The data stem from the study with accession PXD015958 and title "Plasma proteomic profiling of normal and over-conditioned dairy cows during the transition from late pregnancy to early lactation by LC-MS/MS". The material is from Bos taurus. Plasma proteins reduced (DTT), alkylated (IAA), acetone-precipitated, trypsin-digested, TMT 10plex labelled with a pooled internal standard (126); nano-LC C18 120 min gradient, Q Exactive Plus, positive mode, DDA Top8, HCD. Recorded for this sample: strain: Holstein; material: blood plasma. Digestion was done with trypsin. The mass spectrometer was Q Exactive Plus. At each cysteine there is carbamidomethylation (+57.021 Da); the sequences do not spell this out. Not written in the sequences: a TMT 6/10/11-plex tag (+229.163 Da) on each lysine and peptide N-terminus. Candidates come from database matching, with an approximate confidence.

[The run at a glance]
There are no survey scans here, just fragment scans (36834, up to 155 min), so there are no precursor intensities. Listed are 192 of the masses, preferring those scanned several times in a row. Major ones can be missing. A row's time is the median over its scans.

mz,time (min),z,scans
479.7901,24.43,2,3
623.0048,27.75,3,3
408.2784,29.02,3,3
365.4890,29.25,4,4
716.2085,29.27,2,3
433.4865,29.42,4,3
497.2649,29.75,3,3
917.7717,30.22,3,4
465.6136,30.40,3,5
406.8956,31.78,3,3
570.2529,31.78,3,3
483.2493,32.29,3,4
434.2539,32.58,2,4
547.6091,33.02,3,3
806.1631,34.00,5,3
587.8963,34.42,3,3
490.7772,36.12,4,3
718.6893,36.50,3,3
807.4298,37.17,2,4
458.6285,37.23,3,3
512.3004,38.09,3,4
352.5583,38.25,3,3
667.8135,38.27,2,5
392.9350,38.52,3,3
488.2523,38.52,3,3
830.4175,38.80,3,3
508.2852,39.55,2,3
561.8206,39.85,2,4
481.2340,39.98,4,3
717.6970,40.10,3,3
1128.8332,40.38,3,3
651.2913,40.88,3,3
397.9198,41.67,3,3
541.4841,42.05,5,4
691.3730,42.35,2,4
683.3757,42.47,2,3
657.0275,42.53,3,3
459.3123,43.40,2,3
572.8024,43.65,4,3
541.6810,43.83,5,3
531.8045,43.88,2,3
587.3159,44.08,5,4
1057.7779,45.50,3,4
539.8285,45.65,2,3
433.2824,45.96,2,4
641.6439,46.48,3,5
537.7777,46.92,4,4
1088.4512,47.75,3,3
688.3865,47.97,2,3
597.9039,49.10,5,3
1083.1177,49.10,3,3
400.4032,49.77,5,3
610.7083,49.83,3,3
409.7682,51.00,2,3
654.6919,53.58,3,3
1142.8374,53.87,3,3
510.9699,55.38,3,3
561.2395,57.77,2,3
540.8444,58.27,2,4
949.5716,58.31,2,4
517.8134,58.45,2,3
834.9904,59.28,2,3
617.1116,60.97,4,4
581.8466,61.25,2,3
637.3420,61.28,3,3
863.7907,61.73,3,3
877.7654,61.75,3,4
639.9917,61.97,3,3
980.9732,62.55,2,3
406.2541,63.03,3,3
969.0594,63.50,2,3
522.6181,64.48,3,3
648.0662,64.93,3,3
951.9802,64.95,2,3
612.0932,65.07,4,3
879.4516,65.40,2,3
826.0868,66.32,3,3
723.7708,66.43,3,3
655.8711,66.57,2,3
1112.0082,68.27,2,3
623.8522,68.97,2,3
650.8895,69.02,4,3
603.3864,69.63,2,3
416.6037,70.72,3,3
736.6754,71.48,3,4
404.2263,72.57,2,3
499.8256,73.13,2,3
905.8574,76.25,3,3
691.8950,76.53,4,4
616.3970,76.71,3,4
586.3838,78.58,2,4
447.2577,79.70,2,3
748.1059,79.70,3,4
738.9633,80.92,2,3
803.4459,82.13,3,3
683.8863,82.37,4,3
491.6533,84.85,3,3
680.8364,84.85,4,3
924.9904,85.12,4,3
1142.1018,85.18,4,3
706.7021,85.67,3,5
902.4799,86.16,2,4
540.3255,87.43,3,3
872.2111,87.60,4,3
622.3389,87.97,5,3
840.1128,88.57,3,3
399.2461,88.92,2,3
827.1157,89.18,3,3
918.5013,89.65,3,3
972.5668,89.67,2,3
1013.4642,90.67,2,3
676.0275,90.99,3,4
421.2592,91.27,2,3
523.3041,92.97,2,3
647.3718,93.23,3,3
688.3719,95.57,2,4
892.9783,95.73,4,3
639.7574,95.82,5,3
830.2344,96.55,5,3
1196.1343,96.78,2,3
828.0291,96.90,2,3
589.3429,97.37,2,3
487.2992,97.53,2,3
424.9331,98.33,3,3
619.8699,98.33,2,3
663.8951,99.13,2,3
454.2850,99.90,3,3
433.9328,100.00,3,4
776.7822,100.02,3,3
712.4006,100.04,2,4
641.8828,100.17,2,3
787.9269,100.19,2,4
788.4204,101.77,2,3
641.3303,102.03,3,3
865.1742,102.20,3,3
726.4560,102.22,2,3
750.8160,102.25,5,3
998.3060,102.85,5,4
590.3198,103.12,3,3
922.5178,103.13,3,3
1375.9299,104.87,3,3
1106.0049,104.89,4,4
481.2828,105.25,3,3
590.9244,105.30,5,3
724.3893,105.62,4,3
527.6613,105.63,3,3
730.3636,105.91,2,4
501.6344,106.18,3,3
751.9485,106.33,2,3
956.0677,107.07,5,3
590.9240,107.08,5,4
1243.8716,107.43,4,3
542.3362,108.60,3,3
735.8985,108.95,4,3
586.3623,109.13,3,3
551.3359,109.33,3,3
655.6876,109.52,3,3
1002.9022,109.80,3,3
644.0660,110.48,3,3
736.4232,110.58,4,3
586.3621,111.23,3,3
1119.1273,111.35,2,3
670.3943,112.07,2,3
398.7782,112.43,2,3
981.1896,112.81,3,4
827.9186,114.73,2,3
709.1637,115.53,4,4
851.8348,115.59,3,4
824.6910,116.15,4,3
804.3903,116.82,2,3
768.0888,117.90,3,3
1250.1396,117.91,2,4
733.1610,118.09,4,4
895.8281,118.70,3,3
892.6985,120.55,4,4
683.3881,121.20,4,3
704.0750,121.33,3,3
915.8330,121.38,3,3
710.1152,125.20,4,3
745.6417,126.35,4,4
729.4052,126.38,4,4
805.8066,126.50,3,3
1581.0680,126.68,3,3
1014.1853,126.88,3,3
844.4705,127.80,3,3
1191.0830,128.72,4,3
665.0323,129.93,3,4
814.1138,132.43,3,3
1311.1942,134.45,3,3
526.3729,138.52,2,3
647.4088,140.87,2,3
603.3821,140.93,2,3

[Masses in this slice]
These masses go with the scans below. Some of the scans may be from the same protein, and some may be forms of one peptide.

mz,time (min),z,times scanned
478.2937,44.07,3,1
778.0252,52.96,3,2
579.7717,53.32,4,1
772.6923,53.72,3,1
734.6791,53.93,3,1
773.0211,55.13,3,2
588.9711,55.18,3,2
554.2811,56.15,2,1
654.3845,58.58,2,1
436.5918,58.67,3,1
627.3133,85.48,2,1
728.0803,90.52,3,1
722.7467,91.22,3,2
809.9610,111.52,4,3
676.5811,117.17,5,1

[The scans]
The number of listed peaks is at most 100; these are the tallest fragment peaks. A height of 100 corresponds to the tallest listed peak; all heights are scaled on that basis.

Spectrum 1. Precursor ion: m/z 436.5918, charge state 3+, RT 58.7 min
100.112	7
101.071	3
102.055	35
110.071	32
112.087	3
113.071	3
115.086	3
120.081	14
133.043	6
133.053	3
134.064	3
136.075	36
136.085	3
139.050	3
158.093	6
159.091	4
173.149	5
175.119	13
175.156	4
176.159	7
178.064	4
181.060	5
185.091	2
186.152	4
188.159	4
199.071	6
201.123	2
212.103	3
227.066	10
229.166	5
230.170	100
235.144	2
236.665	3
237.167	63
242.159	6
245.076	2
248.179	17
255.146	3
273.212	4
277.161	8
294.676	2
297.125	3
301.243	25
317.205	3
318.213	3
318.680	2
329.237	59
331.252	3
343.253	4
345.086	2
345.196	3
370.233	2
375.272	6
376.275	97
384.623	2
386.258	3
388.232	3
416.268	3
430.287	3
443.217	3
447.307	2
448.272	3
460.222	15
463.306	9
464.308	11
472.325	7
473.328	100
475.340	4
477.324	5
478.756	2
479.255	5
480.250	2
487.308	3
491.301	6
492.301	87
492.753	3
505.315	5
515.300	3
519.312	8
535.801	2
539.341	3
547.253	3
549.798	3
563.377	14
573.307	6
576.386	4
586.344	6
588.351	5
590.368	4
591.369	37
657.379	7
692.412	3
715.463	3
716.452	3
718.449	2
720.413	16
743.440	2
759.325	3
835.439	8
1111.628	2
Peak identities: 376.275: y1 +K, 473.328: y2 +P, 237.167: y2^2+, 588.351: y3 +D, 329.237: b1 +V, 492.301: b2 +Y, 591.369: b3 +V, 720.413: b4 +E, 835.439: b5 +D, 301.243: a1, 464.308: a2, 563.377: a3, 692.412: a4, 227.066: internal ED-H2O, 245.076: internal ED, 102.055: imm. E, 136.075: imm. Y, 230.170: tag ion
Candidates, best first:
- VYVEDPK (prob. 98%)
From: Alpha-2-macroglobulin (A2M, Q7SIH1)

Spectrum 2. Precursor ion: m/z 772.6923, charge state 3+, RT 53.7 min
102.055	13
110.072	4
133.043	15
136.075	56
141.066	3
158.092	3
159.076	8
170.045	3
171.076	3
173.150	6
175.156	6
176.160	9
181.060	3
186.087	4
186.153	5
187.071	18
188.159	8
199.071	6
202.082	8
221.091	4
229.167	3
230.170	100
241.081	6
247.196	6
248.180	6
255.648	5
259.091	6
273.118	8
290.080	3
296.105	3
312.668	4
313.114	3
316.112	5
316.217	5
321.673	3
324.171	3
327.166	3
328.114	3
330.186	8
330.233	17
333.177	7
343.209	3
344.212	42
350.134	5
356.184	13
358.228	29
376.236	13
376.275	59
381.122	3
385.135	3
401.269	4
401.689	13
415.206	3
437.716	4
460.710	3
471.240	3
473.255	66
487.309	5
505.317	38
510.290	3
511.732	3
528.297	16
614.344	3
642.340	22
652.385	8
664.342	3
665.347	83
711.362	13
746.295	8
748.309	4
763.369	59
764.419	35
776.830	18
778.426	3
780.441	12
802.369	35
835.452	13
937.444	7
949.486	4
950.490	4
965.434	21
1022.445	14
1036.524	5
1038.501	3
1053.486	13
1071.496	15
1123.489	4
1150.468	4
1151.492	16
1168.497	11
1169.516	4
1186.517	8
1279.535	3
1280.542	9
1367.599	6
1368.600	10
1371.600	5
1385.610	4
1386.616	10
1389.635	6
Peak identities: 376.275: y1 +K, 505.317: y2 +E, 665.347: y3 +C, 333.177: y3^2+, 764.419: y4 +V, 835.452: y5 +A, 1036.524: y7 +SN, 344.212: b1 +N, 528.297: b3 +PS, 642.340: b4 +N, 802.369: b5 +C, 965.434: b6 +Y, 1022.445: b7 +G, 1151.492: b8 +E, 1280.542: b9 +E, 487.309: y2-H2O, 324.171: y3-H2O^2+, 510.290: b3-H2O, 316.217: a1, 614.344: a4, 158.092: internal NA-CO, 159.076: internal GE-CO, 186.087: internal NA, 187.071: internal GE, 202.082: internal SN, 221.091: internal YG, 241.081: internal EE-H2O, 259.091: internal EE, 273.118: internal SNA, 290.080: internal CE, 316.112: internal GEE, 350.134: internal YGE, 381.122: internal CYG, 102.055: imm. E, 133.043: imm. C(cam), 136.075: imm. Y, 230.170: tag ion
Candidates, best first:
- NPSNCYGEESNAVCEK (prob. 99%)
From: Alpha-2-macroglobulin (A2M, Q7SIH1)

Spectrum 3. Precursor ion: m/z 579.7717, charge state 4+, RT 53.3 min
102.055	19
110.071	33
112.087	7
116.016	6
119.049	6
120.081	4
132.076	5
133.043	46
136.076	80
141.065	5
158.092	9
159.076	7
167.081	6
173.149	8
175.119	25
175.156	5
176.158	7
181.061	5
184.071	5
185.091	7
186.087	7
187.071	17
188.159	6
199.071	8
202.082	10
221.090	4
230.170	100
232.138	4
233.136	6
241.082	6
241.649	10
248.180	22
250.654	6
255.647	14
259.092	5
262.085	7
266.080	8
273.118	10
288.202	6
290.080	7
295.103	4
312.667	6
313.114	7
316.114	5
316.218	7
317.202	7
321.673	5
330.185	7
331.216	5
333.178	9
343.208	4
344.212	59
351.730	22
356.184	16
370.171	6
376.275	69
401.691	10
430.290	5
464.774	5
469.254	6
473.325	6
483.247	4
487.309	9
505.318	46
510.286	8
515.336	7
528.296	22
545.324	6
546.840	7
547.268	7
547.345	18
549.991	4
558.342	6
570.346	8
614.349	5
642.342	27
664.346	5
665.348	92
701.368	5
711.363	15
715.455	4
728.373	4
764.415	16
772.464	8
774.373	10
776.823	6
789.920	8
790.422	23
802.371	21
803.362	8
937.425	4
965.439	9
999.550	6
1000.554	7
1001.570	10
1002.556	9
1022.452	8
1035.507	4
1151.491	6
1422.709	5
Same neutral mass as scan 2, in a different charge state and at about the same time. The peaks in common include scan 2's b6, b7, b8, y1, y2, y3, y3^2+ and y4.
Peak identities: 376.275: y1 +K, 505.318: y2 +E, 665.348: y3 +C, 333.178: y3^2+, 764.415: y4 +V, 344.212: b1 +N, 528.296: b3 +PS, 642.342: b4 +N, 802.371: b5 +C, 965.439: b6 +Y, 1022.452: b7 +G, 1151.491: b8 +E, 487.309: y2-H2O, 510.286: b3-H2O, 316.218: a1, 614.349: a4, 774.373: a5, 273.118: internal SNA, 316.114: internal GEE, 102.055: imm. E, 133.043: imm. C(cam), 136.076: imm. Y, 230.170: tag ion
Candidates, best first:
- NPSNCYGEESNAVCEK (prob. 99%)
From: Alpha-2-macroglobulin (A2M, Q7SIH1)

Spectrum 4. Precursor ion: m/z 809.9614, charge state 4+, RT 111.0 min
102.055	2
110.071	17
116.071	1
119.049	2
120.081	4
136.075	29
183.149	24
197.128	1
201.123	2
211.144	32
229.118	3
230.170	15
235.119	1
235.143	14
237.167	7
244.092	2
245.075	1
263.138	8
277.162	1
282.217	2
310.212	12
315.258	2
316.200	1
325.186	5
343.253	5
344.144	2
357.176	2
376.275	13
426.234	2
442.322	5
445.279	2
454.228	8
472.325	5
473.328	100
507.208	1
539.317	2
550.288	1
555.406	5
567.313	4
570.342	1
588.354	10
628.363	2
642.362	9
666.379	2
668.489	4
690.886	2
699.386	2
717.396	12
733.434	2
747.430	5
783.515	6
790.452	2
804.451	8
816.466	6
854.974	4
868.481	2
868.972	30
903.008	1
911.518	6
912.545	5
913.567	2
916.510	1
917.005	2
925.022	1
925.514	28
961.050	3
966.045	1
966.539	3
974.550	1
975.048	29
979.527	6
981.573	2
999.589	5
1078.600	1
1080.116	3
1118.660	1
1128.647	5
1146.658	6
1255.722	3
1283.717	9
Relative to scan 1, the neutral mass is about 1929.06 Da heavier. Recurring here: scan 1's y1, y2, y2^2+ and y3.
Peak identities: 376.275: y1 +K, 473.328: y2 +P, 237.167: y2^2+, 588.354: y3 +D, 717.396: y4 +E, 816.466: y5 +V, 979.527: y6 +Y, 1078.600: y7 +V, 343.253: b1 +I, 442.322: b2 +V, 555.406: b3 +L, 668.489: b4 +L, 783.515: b5 +D, 999.589: b7 +ES, 1146.658: b8 +F, 1283.717: b9 +H, 642.362: b9^2+, 690.886: b10^2+ +P, 747.430: b11^2+ +L, 804.451: b12^2+ +N, 868.972: b13^2+ +E, 925.514: b14^2+ +L, 975.048: b15^2+ +V, 1080.116: b17^2+ +PL, 570.342: y3-H2O, 699.386: y4-H2O, 981.573: b7-H2O, 1128.647: b8-H2O, 916.510: b14-H2O^2+, 917.005: b14-NH3^2+, 966.045: b15-H2O^2+, 966.539: b15-NH3^2+, 315.258: a1, 1118.660: a8, 1255.722: a9, 183.149: internal PL-CO, 197.128: internal VP, 201.123: internal LD-CO, 211.144: internal PL, 229.118: internal LD, 235.119: internal HP, 235.143: internal VY-CO, 244.092: internal NE, 245.075: internal DE, 263.138: internal VY, 310.212: internal LVP, 325.186: internal PLN, 344.144: internal VED, 357.176: internal LNE, 454.228: internal PLNE, 507.208: internal YVED, 567.313: internal PLNEL, 666.379: internal PLNELV, 102.055: imm. E, 110.071: imm. H, 120.081: imm. F, 136.075: imm. Y, 230.170: tag ion
Candidates, best first:
- IVLLDESFHPLNELVPLVYVEDPK (prob. 99%)
From: Alpha-2-macroglobulin (A2M, Q7SIH1)

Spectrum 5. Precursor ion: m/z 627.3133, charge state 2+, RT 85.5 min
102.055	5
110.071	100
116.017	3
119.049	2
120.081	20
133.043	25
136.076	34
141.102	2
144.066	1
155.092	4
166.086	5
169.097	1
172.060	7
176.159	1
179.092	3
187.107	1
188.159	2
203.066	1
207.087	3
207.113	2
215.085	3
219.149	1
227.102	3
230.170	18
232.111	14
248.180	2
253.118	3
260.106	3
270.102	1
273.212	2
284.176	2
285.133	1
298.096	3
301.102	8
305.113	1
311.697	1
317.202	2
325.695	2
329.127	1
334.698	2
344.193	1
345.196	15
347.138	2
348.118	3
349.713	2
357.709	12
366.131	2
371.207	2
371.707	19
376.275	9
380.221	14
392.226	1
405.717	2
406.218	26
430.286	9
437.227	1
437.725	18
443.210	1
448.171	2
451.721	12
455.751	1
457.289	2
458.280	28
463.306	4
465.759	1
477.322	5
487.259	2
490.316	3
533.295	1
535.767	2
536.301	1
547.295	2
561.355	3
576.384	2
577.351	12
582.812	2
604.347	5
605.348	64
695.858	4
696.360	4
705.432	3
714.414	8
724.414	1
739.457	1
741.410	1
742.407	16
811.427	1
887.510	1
Peak identities: 166.086: y1 +F, 253.118: y2 +S, 345.196: b1 +D, 458.280: b2 +L, 605.348: b3 +F, 742.407: b4 +H, 371.707: b4^2+, 451.721: b5^2+ +C, 535.767: b7-H2O^2+, 317.202: a1, 430.286: a2, 577.351: a3, 714.414: a4, 169.097: internal VS-H2O, 187.107: internal VS, 232.111: internal CV-CO, 260.106: internal CV, 270.102: internal HC-CO, 285.133: internal FH, 298.096: internal HC, 329.127: internal CVS-H2O, 347.138: internal CVS, 110.071: imm. H, 120.081: imm. F, 133.043: imm. C(cam), 230.170: tag ion
Candidates, best first:
- DLFHCVSF (prob. 98%)
From: Alpha-2-macroglobulin (A2M, Q7SIH1)

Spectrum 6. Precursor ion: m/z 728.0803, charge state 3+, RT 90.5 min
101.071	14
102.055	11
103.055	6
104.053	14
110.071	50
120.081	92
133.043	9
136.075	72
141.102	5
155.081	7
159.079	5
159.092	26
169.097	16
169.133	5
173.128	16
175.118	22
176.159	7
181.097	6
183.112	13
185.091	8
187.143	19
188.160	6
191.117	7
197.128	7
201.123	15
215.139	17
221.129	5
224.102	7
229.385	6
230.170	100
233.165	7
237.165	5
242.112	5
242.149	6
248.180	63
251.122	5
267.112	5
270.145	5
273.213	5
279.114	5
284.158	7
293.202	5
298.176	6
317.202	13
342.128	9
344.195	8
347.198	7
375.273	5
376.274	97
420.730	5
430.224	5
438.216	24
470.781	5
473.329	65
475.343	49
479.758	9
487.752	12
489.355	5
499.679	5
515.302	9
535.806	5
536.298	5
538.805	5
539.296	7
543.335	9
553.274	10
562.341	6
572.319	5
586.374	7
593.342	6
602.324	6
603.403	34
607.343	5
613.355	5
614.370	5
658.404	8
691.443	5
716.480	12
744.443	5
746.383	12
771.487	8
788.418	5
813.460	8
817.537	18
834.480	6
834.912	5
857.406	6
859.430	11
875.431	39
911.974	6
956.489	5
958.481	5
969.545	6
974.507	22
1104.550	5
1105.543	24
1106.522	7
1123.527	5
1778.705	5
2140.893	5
Peak identities: 376.274: y1 +K, 475.343: y2 +V, 603.403: y3 +Q, 716.480: y4 +I, 817.537: y5 +T, 317.202: b1 +S, 746.383: b5, 875.431: b6 +E, 974.507: b7 +V, 1105.543: b8 +M, 586.374: y3-NH3, 857.406: b6-H2O, 956.489: b7-H2O, 101.071: imm. Q, 102.055: imm. E, 104.053: imm. M, 120.081: imm. F, 230.170: tag ion
Candidates, best first:
- SP[Oxidation]TSQEVMFLTIQVK (prob. 95%)
From: Alpha-2-macroglobulin (A2M, Q7SIH1)

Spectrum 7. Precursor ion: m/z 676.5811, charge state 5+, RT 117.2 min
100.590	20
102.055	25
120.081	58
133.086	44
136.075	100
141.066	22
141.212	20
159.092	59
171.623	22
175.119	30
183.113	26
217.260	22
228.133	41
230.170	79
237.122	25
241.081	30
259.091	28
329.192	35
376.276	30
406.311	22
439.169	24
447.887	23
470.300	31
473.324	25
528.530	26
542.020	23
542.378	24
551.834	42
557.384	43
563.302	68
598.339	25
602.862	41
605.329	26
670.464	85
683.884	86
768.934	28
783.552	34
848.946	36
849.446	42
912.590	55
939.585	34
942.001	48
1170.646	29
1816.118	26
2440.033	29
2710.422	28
Peak identities: 175.119: y1 +R, 329.192: y3 +PG, 939.585: y7, 470.300: y7^2+, 551.834: y8^2+ +Y, 683.884: y10^2+ +YT, 768.934: y12^2+ +GL, 848.946: y13^2+ +C, 942.001: y15^2+ +SV, 557.384: b3 +IIT, 670.464: b4 +I, 783.552: b5 +L, 912.590: b6 +E, 102.055: imm. E, 136.075: imm. Y, 230.170: tag ion, 849.446: y13^2+ 13C
Candidates, best first:
- IITILEEEVQVSVCGLYTYGKPVPGR (prob. 90%)
From: Alpha-2-macroglobulin (A2M, Q7SIH1)

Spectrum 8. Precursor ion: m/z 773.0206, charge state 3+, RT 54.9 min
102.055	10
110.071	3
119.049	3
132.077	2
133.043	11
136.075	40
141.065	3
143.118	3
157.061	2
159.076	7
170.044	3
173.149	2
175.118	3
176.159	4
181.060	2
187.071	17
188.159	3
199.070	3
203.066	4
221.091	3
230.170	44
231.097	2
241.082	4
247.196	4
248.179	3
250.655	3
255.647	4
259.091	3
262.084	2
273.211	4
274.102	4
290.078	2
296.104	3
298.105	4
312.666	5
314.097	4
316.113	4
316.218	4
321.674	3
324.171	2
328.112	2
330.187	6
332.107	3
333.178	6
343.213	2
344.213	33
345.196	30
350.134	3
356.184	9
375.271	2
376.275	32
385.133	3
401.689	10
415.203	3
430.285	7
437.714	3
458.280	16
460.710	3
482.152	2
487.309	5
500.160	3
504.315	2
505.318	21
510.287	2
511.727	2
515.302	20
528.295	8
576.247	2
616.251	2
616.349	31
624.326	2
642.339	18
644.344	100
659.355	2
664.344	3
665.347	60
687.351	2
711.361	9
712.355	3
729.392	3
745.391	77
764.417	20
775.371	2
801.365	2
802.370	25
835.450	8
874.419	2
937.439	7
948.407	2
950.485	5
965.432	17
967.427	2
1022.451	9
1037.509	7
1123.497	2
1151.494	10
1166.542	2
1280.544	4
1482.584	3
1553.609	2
Relative to scan 3, this peptide measures about 0.98 Da heavier. The peaks in common include scan 3's b6, b7, b8, y1, y2, y3, y3^2+ and y4.
Peak identities: 376.275: y1 +K, 505.318: y2 +E, 665.347: y3 +C, 333.178: y3^2+, 764.417: y4 +V, 835.450: y5 +A, 950.485: y6 +N[Deamidated], 1037.509: y7 +S, 1166.542: y8 +E, 344.213: b1 +N, 528.295: b3 +PS, 642.339: b4 +N, 802.370: b5 +C, 965.432: b6 +Y, 1022.451: b7 +G, 1151.494: b8 +E, 1280.544: b9 +E, 1482.584: b11 +SN[Deamidated], 487.309: y2-H2O, 324.171: y3-H2O^2+, 510.287: b3-H2O, 624.326: b4-H2O, 948.407: b6-NH3, 316.218: a1, 937.439: a6, 1123.497: a8, 274.102: internal SN[Deamidated]A, 298.105: internal GEE-H2O, 314.097: internal ESN[Deamidated]-H2O, 316.113: internal GEE, 332.107: internal ESN[Deamidated], 350.134: internal YGE, 102.055: imm. E, 133.043: imm. C(cam), 136.075: imm. Y, 230.170: tag ion
Candidates, best first:
- NPSNCYGEESN[Deamidated]AVCEK (prob. 99%)
From: Alpha-2-macroglobulin (A2M, Q7SIH1)

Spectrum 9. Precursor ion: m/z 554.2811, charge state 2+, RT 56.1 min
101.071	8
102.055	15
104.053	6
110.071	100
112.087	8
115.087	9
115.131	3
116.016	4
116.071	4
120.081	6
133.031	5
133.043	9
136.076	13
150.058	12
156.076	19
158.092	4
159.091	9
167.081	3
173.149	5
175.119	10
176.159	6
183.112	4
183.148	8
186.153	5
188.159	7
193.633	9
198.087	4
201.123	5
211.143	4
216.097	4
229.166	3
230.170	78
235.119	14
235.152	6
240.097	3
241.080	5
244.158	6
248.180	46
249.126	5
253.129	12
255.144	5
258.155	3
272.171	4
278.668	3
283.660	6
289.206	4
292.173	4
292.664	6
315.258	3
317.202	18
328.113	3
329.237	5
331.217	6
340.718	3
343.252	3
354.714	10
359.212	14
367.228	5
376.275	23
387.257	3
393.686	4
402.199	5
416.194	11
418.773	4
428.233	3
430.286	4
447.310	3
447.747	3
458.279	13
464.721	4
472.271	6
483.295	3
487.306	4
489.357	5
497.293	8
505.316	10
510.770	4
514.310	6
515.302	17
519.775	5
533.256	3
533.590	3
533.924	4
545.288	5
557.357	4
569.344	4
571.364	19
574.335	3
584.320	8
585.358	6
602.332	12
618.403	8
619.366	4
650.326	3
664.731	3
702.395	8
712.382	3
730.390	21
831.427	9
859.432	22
Peak identities: 150.058: y1 +M, 249.126: y2 +V, 317.202: b1 +S, 515.302: b3 +PT, 602.332: b4 +S, 730.390: b5 +Q, 859.432: b6 +E, 497.293: b3-H2O, 584.320: b4-H2O, 712.382: b5-H2O, 289.206: a1, 487.306: a3, 574.335: a4, 702.395: a5, 101.071: imm. Q, 102.055: imm. E, 104.053: imm. M, 230.170: tag ion
Candidates, best first:
- SPTSQEVM (prob. 99%)
From: Alpha-2-macroglobulin (A2M, Q7SIH1)

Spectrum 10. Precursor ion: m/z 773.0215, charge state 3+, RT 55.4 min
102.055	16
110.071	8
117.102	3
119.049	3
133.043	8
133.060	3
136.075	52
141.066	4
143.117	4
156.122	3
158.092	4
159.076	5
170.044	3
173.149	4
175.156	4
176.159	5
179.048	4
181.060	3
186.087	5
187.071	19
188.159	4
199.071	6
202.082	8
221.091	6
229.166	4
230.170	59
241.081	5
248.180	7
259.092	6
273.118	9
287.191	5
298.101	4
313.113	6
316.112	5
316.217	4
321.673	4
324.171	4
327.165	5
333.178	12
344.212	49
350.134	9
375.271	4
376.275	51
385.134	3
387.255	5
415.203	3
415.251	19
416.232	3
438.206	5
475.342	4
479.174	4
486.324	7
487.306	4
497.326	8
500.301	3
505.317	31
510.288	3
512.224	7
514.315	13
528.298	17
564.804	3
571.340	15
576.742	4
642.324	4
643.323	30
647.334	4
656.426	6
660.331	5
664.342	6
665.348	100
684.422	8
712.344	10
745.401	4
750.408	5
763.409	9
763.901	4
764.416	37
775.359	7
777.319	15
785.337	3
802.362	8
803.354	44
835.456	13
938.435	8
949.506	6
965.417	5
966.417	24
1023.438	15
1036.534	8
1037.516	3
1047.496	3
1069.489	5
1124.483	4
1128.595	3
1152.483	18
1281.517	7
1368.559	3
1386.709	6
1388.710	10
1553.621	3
Same precursor as scan 8. A modification may sit on another residue here, which would move the fragments between the two sites. The peaks in common include that scan's b1, b3, y1, y2, y3, y3^2+, y4 and y5.
Peak identities: 376.275: y1 +K, 505.317: y2 +E, 665.348: y3 +C, 333.178: y3^2+, 764.416: y4 +V, 835.456: y5 +A, 1036.534: y7 +SN, 344.212: b1 +N, 528.298: b3 +PS, 643.323: b4 +N[Deamidated], 803.354: b5 +C, 966.417: b6 +Y, 1023.438: b7 +G, 1152.483: b8 +E, 1281.517: b9 +E, 1368.559: b10 +S, 1553.621: b12 +NA, 487.306: y2-H2O, 647.334: y3-H2O, 324.171: y3-H2O^2+, 510.288: b3-H2O, 785.337: b5-H2O, 316.217: a1, 500.301: a3, 775.359: a5, 1124.483: a8, 158.092: internal NA-CO, 159.076: internal GE-CO, 186.087: internal NA, 187.071: internal GE, 202.082: internal SN, 221.091: internal YG, 241.081: internal EE-H2O, 259.092: internal EE, 273.118: internal SNA, 298.101: internal GEE-H2O, 316.112: internal GEE, 350.134: internal YGE, 479.174: internal YGEE, 102.055: imm. E, 133.043: imm. C(cam), 136.075: imm. Y, 230.170: tag ion
Candidates, best first:
- NPSN[Deamidated]CYGEESNAVCEK (prob. 99%)
From: Alpha-2-macroglobulin (A2M, Q7SIH1)

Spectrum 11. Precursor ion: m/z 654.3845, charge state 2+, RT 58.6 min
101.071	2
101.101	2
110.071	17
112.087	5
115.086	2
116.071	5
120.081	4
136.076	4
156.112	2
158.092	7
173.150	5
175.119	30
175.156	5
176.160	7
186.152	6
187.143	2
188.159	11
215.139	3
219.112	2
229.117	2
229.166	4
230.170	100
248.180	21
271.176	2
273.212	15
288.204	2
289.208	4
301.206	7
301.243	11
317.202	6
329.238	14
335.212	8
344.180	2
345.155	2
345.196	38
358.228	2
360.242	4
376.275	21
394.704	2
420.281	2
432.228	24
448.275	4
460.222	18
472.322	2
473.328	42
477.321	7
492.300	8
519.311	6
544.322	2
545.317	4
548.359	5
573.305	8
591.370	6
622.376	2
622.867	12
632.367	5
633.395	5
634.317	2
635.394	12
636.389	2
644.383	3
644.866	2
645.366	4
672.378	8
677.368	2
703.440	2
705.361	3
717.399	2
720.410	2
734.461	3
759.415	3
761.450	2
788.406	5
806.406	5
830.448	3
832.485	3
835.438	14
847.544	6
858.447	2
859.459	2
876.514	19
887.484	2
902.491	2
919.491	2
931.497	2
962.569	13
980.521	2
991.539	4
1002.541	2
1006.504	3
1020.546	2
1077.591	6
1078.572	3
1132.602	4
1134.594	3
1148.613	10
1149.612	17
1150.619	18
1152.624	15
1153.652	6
Same neutral mass as scan 1, at another charge and at about the same time. Shared peaks include that scan's b1, b2, b3, b4, b5, y1 and y2.
Peak identities: 376.275: y1 +K, 473.328: y2 +P, 717.399: y4 +ED, 329.238: b1 +V, 492.300: b2 +Y, 591.370: b3 +V, 720.410: b4 +E, 835.438: b5 +D, 301.243: a1, 136.076: imm. Y, 230.170: tag ion
Candidates, best first:
- VYVEDPK (prob. 98%)
From: Alpha-2-macroglobulin (A2M, Q7SIH1)

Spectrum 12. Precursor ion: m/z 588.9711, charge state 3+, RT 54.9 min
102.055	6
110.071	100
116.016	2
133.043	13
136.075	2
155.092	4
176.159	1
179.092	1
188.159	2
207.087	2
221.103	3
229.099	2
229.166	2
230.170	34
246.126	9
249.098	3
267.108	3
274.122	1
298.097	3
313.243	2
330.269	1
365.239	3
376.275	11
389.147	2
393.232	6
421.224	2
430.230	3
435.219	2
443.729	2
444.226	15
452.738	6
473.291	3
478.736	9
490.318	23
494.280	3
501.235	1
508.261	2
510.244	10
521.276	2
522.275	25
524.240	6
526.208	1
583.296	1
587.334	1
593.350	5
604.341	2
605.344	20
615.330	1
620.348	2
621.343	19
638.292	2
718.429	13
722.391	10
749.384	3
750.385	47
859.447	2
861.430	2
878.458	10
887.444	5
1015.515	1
Peak identities: 376.275: y1 +K, 490.318: y2 +N, 605.344: y3 +D, 718.429: y4 +L, 878.458: y5 +C, 1015.515: y6 +H, 508.261: y6^2+, 393.232: b1 +Y, 522.275: b2 +E, 621.343: b3 +V, 750.385: b4 +E, 887.444: b5 +H, 444.226: b5^2+, 524.240: b6^2+ +C, 638.292: b8^2+ +LD, 473.291: y2-NH3, 587.334: y3-H2O, 861.430: y5-NH3, 435.219: b5-H2O^2+, 365.239: a1, 494.280: a2, 593.350: a3, 722.391: a4, 859.447: a5, 583.296: p-NH3^3+, 246.126: internal CL-CO, 249.098: internal EH-H2O, 267.108: internal EH, 274.122: internal CL, 298.097: internal HC, 389.147: internal CLD, 526.208: internal VEHC, 102.055: imm. E, 110.071: imm. H, 133.043: imm. C(cam), 136.075: imm. Y, 230.170: tag ion
Candidates, best first:
- YEVEHCLDNK (prob. 99%)
From: a variant or close relative of Alpha-2-macroglobulin (A2M, Q7SIH1)

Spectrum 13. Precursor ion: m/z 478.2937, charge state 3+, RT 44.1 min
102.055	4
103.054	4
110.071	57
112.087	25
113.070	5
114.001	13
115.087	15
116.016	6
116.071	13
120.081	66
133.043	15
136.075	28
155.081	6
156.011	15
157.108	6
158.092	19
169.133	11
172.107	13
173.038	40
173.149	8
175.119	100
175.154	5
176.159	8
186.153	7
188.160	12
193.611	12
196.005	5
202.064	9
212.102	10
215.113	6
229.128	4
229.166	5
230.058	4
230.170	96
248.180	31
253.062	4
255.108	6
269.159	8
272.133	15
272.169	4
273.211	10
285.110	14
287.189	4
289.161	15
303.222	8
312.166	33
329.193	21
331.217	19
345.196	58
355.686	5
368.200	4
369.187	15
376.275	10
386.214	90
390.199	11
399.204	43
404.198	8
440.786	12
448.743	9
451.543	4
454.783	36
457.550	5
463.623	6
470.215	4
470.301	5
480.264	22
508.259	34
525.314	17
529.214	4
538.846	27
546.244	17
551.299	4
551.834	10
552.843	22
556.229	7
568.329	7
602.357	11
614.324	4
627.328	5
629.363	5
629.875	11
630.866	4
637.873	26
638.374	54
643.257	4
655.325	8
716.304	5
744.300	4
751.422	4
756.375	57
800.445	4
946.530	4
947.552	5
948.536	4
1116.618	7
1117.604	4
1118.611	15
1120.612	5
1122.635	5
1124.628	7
Compared with scan 7, the neutral mass is about 1946.01 Da lighter. Shared peaks include scan 7's y1, y3, y7^2+ and y8^2+.
Peak identities: 175.119: y1 +R, 329.193: y3 +PG, 525.314: y5 +PV, 470.301: y7^2+ +GK, 551.834: y8^2+ +Y, 331.217: b1 +T, 551.299: b3 +YG, 454.783: b4^2+ +K, 552.843: b6^2+ +PV, 629.875: b8^2+ +PG, 157.108: y1-H2O, 158.092: y1-NH3, 215.113: y2-NH3, 312.166: y3-NH3, 303.222: a1, 112.087: imm. R-NH3, 136.075: imm. Y, 230.170: tag ion
Candidates, best first:
- TYGKPVPGR (prob. 99%)
From: Alpha-2-macroglobulin (A2M, Q7SIH1)

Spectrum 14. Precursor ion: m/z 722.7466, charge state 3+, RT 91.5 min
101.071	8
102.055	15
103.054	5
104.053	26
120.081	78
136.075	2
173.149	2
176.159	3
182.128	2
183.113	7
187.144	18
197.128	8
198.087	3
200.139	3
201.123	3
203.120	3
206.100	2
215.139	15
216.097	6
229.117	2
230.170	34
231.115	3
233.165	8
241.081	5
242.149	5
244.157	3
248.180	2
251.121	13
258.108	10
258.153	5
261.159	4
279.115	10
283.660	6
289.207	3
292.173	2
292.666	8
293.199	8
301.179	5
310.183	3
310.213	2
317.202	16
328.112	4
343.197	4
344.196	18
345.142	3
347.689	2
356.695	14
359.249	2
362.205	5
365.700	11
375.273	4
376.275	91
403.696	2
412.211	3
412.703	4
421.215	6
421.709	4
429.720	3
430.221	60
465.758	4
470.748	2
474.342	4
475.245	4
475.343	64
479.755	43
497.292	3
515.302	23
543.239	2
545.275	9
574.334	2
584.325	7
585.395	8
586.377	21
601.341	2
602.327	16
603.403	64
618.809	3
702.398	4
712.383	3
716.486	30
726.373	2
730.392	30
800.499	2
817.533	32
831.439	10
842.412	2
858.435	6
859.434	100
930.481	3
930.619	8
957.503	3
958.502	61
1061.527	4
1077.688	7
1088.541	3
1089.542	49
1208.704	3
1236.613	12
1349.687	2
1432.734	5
Relative to scan 6, the neutral mass is about 16.00 Da lighter. Recurring here: that scan's b1, y1, y2, y3, y4 and y5. Shifted by that mass: scan 6's b5 to 730.392, b6 to 859.434, b7 to 958.502, b8 to 1089.542.
Peak identities: 376.275: y1 +K, 475.343: y2 +V, 603.403: y3 +Q, 716.486: y4 +I, 817.533: y5 +T, 930.619: y6 +L, 1077.688: y7 +F, 317.202: b1 +S, 515.302: b3 +PT, 602.327: b4 +S, 730.392: b5 +Q, 859.434: b6 +E, 958.502: b7 +V, 1089.542: b8 +M, 1236.613: b9 +F, 1349.687: b10 +L, 359.249: y1-NH3, 585.395: y3-H2O, 586.377: y3-NH3, 800.499: y5-NH3, 497.292: b3-H2O, 584.325: b4-H2O, 712.383: b5-H2O, 842.412: b6-NH3, 1432.734: b11-H2O, 289.207: a1, 574.334: a4, 702.398: a5, 831.439: a6, 187.144: internal LT-CO, 197.128: internal LT-H2O, 198.087: internal SQ-H2O, 201.123: internal EV-CO, 203.120: internal VM-CO, 215.139: internal LT, 216.097: internal SQ, 229.117: internal EV, 231.115: internal VM, 233.165: internal FL-CO, 242.149: internal IQ, 251.121: internal MF-CO, 258.108: internal QE, 261.159: internal FL, 279.115: internal MF, 343.197: internal TIQ, 344.196: internal FLT-H2O, 345.142: internal SQE, 362.205: internal FLT, 543.239: internal PTSQE, 101.071: imm. Q, 102.055: imm. E, 104.053: imm. M, 120.081: imm. F, 230.170: tag ion
Candidates, best first:
- SPTSQEVMFLTIQVK (prob. 99%)
From: Alpha-2-macroglobulin (A2M, Q7SIH1)

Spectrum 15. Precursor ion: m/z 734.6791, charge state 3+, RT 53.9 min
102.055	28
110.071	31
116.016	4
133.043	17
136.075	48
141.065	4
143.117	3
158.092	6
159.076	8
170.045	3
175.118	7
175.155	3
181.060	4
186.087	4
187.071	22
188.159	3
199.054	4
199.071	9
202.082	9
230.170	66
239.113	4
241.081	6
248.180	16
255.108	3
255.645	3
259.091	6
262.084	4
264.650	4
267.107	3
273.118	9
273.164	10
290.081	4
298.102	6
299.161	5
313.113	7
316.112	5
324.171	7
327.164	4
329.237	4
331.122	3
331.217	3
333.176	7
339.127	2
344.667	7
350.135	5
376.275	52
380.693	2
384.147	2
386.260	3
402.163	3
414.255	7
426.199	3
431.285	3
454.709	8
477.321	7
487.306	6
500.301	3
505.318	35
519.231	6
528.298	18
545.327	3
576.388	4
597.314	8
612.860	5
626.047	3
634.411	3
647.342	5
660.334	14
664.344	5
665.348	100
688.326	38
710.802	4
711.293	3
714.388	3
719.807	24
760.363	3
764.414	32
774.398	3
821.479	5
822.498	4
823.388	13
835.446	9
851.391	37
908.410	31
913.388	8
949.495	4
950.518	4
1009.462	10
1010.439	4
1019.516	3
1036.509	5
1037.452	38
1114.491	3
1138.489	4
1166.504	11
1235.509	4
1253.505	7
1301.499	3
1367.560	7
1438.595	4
Relative to scan 2, this peptide measures about 114.04 Da lighter. The peaks in common include that scan's y1, y2, y3, y3^2+, y4 and y5. Moved by the same mass: scan 2's b3 to 414.255 (b2 here), b4 to 528.298 (b3 here), b5 to 688.326 (b4 here), b6 to 851.391 (b5 here), b7 to 908.410 (b6 here).
Peak identities: 376.275: y1 +K, 505.318: y2 +E, 665.348: y3 +C, 333.176: y3^2+, 764.414: y4 +V, 835.446: y5 +A, 949.495: y6 +N, 414.255: b2 +PS, 528.298: b3 +N, 688.326: b4 +C, 851.391: b5 +Y, 908.410: b6 +G, 1037.452: b7 +E, 1166.504: b8 +E, 1367.560: b10 +SN, 1438.595: b11 +A, 487.306: y2-H2O, 647.342: y3-H2O, 324.171: y3-H2O^2+, 1235.509: b9-H2O, 386.260: a2, 500.301: a3, 660.334: a4, 823.388: a5, 1009.462: a7, 158.092: internal NA-CO, 159.076: internal GE-CO, 186.087: internal NA, 187.071: internal GE, 202.082: internal SN, 241.081: internal EE-H2O, 255.108: internal SNA-H2O, 259.091: internal EE, 262.084: internal CE-CO, 273.118: internal SNA, 290.081: internal CE, 298.102: internal GEE-H2O, 313.113: internal ESN-H2O, 316.112: internal GEE, 331.122: internal ESN, 350.135: internal YGE, 402.163: internal ESNA, 102.055: imm. E, 133.043: imm. C(cam), 136.075: imm. Y, 230.170: tag ion
Candidates, best first:
- PSNCYGEESNAVCEK (prob. 99%)
From: Alpha-2-macroglobulin (A2M, Q7SIH1)

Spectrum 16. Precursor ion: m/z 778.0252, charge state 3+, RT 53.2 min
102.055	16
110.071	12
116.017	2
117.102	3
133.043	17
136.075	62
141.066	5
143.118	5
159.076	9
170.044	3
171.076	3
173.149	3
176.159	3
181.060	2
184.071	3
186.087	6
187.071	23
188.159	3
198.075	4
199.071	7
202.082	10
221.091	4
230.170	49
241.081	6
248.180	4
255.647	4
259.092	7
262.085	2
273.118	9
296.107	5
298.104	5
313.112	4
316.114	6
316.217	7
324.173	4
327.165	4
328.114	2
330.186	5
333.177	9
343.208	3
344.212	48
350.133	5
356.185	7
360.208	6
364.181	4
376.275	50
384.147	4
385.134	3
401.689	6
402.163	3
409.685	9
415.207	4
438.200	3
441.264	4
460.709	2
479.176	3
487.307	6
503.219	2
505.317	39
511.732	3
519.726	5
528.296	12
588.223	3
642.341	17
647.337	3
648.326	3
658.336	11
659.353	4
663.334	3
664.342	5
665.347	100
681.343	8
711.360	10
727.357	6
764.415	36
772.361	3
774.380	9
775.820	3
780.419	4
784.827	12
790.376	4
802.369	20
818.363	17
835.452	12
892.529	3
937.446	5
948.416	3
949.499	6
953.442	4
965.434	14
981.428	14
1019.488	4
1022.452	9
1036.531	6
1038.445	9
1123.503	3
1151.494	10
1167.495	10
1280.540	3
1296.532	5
Peak identities: nothing assigned
Candidates, best first: no confident match

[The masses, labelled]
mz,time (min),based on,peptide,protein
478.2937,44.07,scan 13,TYGKPVPGR,A2M
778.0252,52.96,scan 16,unknown,-
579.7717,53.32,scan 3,NPSNCYGEESNAVCEK,A2M
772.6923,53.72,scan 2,NPSNCYGEESNAVCEK,A2M
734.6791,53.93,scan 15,PSNCYGEESNAVCEK,A2M
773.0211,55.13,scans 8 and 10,NPSN[Deamidated]CYGEESNAVCEK,A2M
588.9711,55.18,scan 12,YEVEHCLDNK,a variant or close relative of A2M
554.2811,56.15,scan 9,SPTSQEVM,A2M
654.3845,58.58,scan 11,VYVEDPK,A2M
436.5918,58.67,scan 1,VYVEDPK,A2M
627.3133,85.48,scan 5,DLFHCVSF,A2M
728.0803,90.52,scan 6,SP[Oxidation]TSQEVMFLTIQVK,A2M
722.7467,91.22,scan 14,SPTSQEVMFLTIQVK,A2M
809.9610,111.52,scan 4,IVLLDESFHPLNELVPLVYVEDPK,A2M
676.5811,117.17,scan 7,IITILEEEVQVSVCGLYTYGKPVPGR,A2M

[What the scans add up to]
- Scans 1, 2, 3, 4, 5, 6, 7, 8, 9, 10, 11, 12, 13, 14 and 15: 10 peptides of Alpha-2-macroglobulin (A2M, Q7SIH1) or of its close relatives.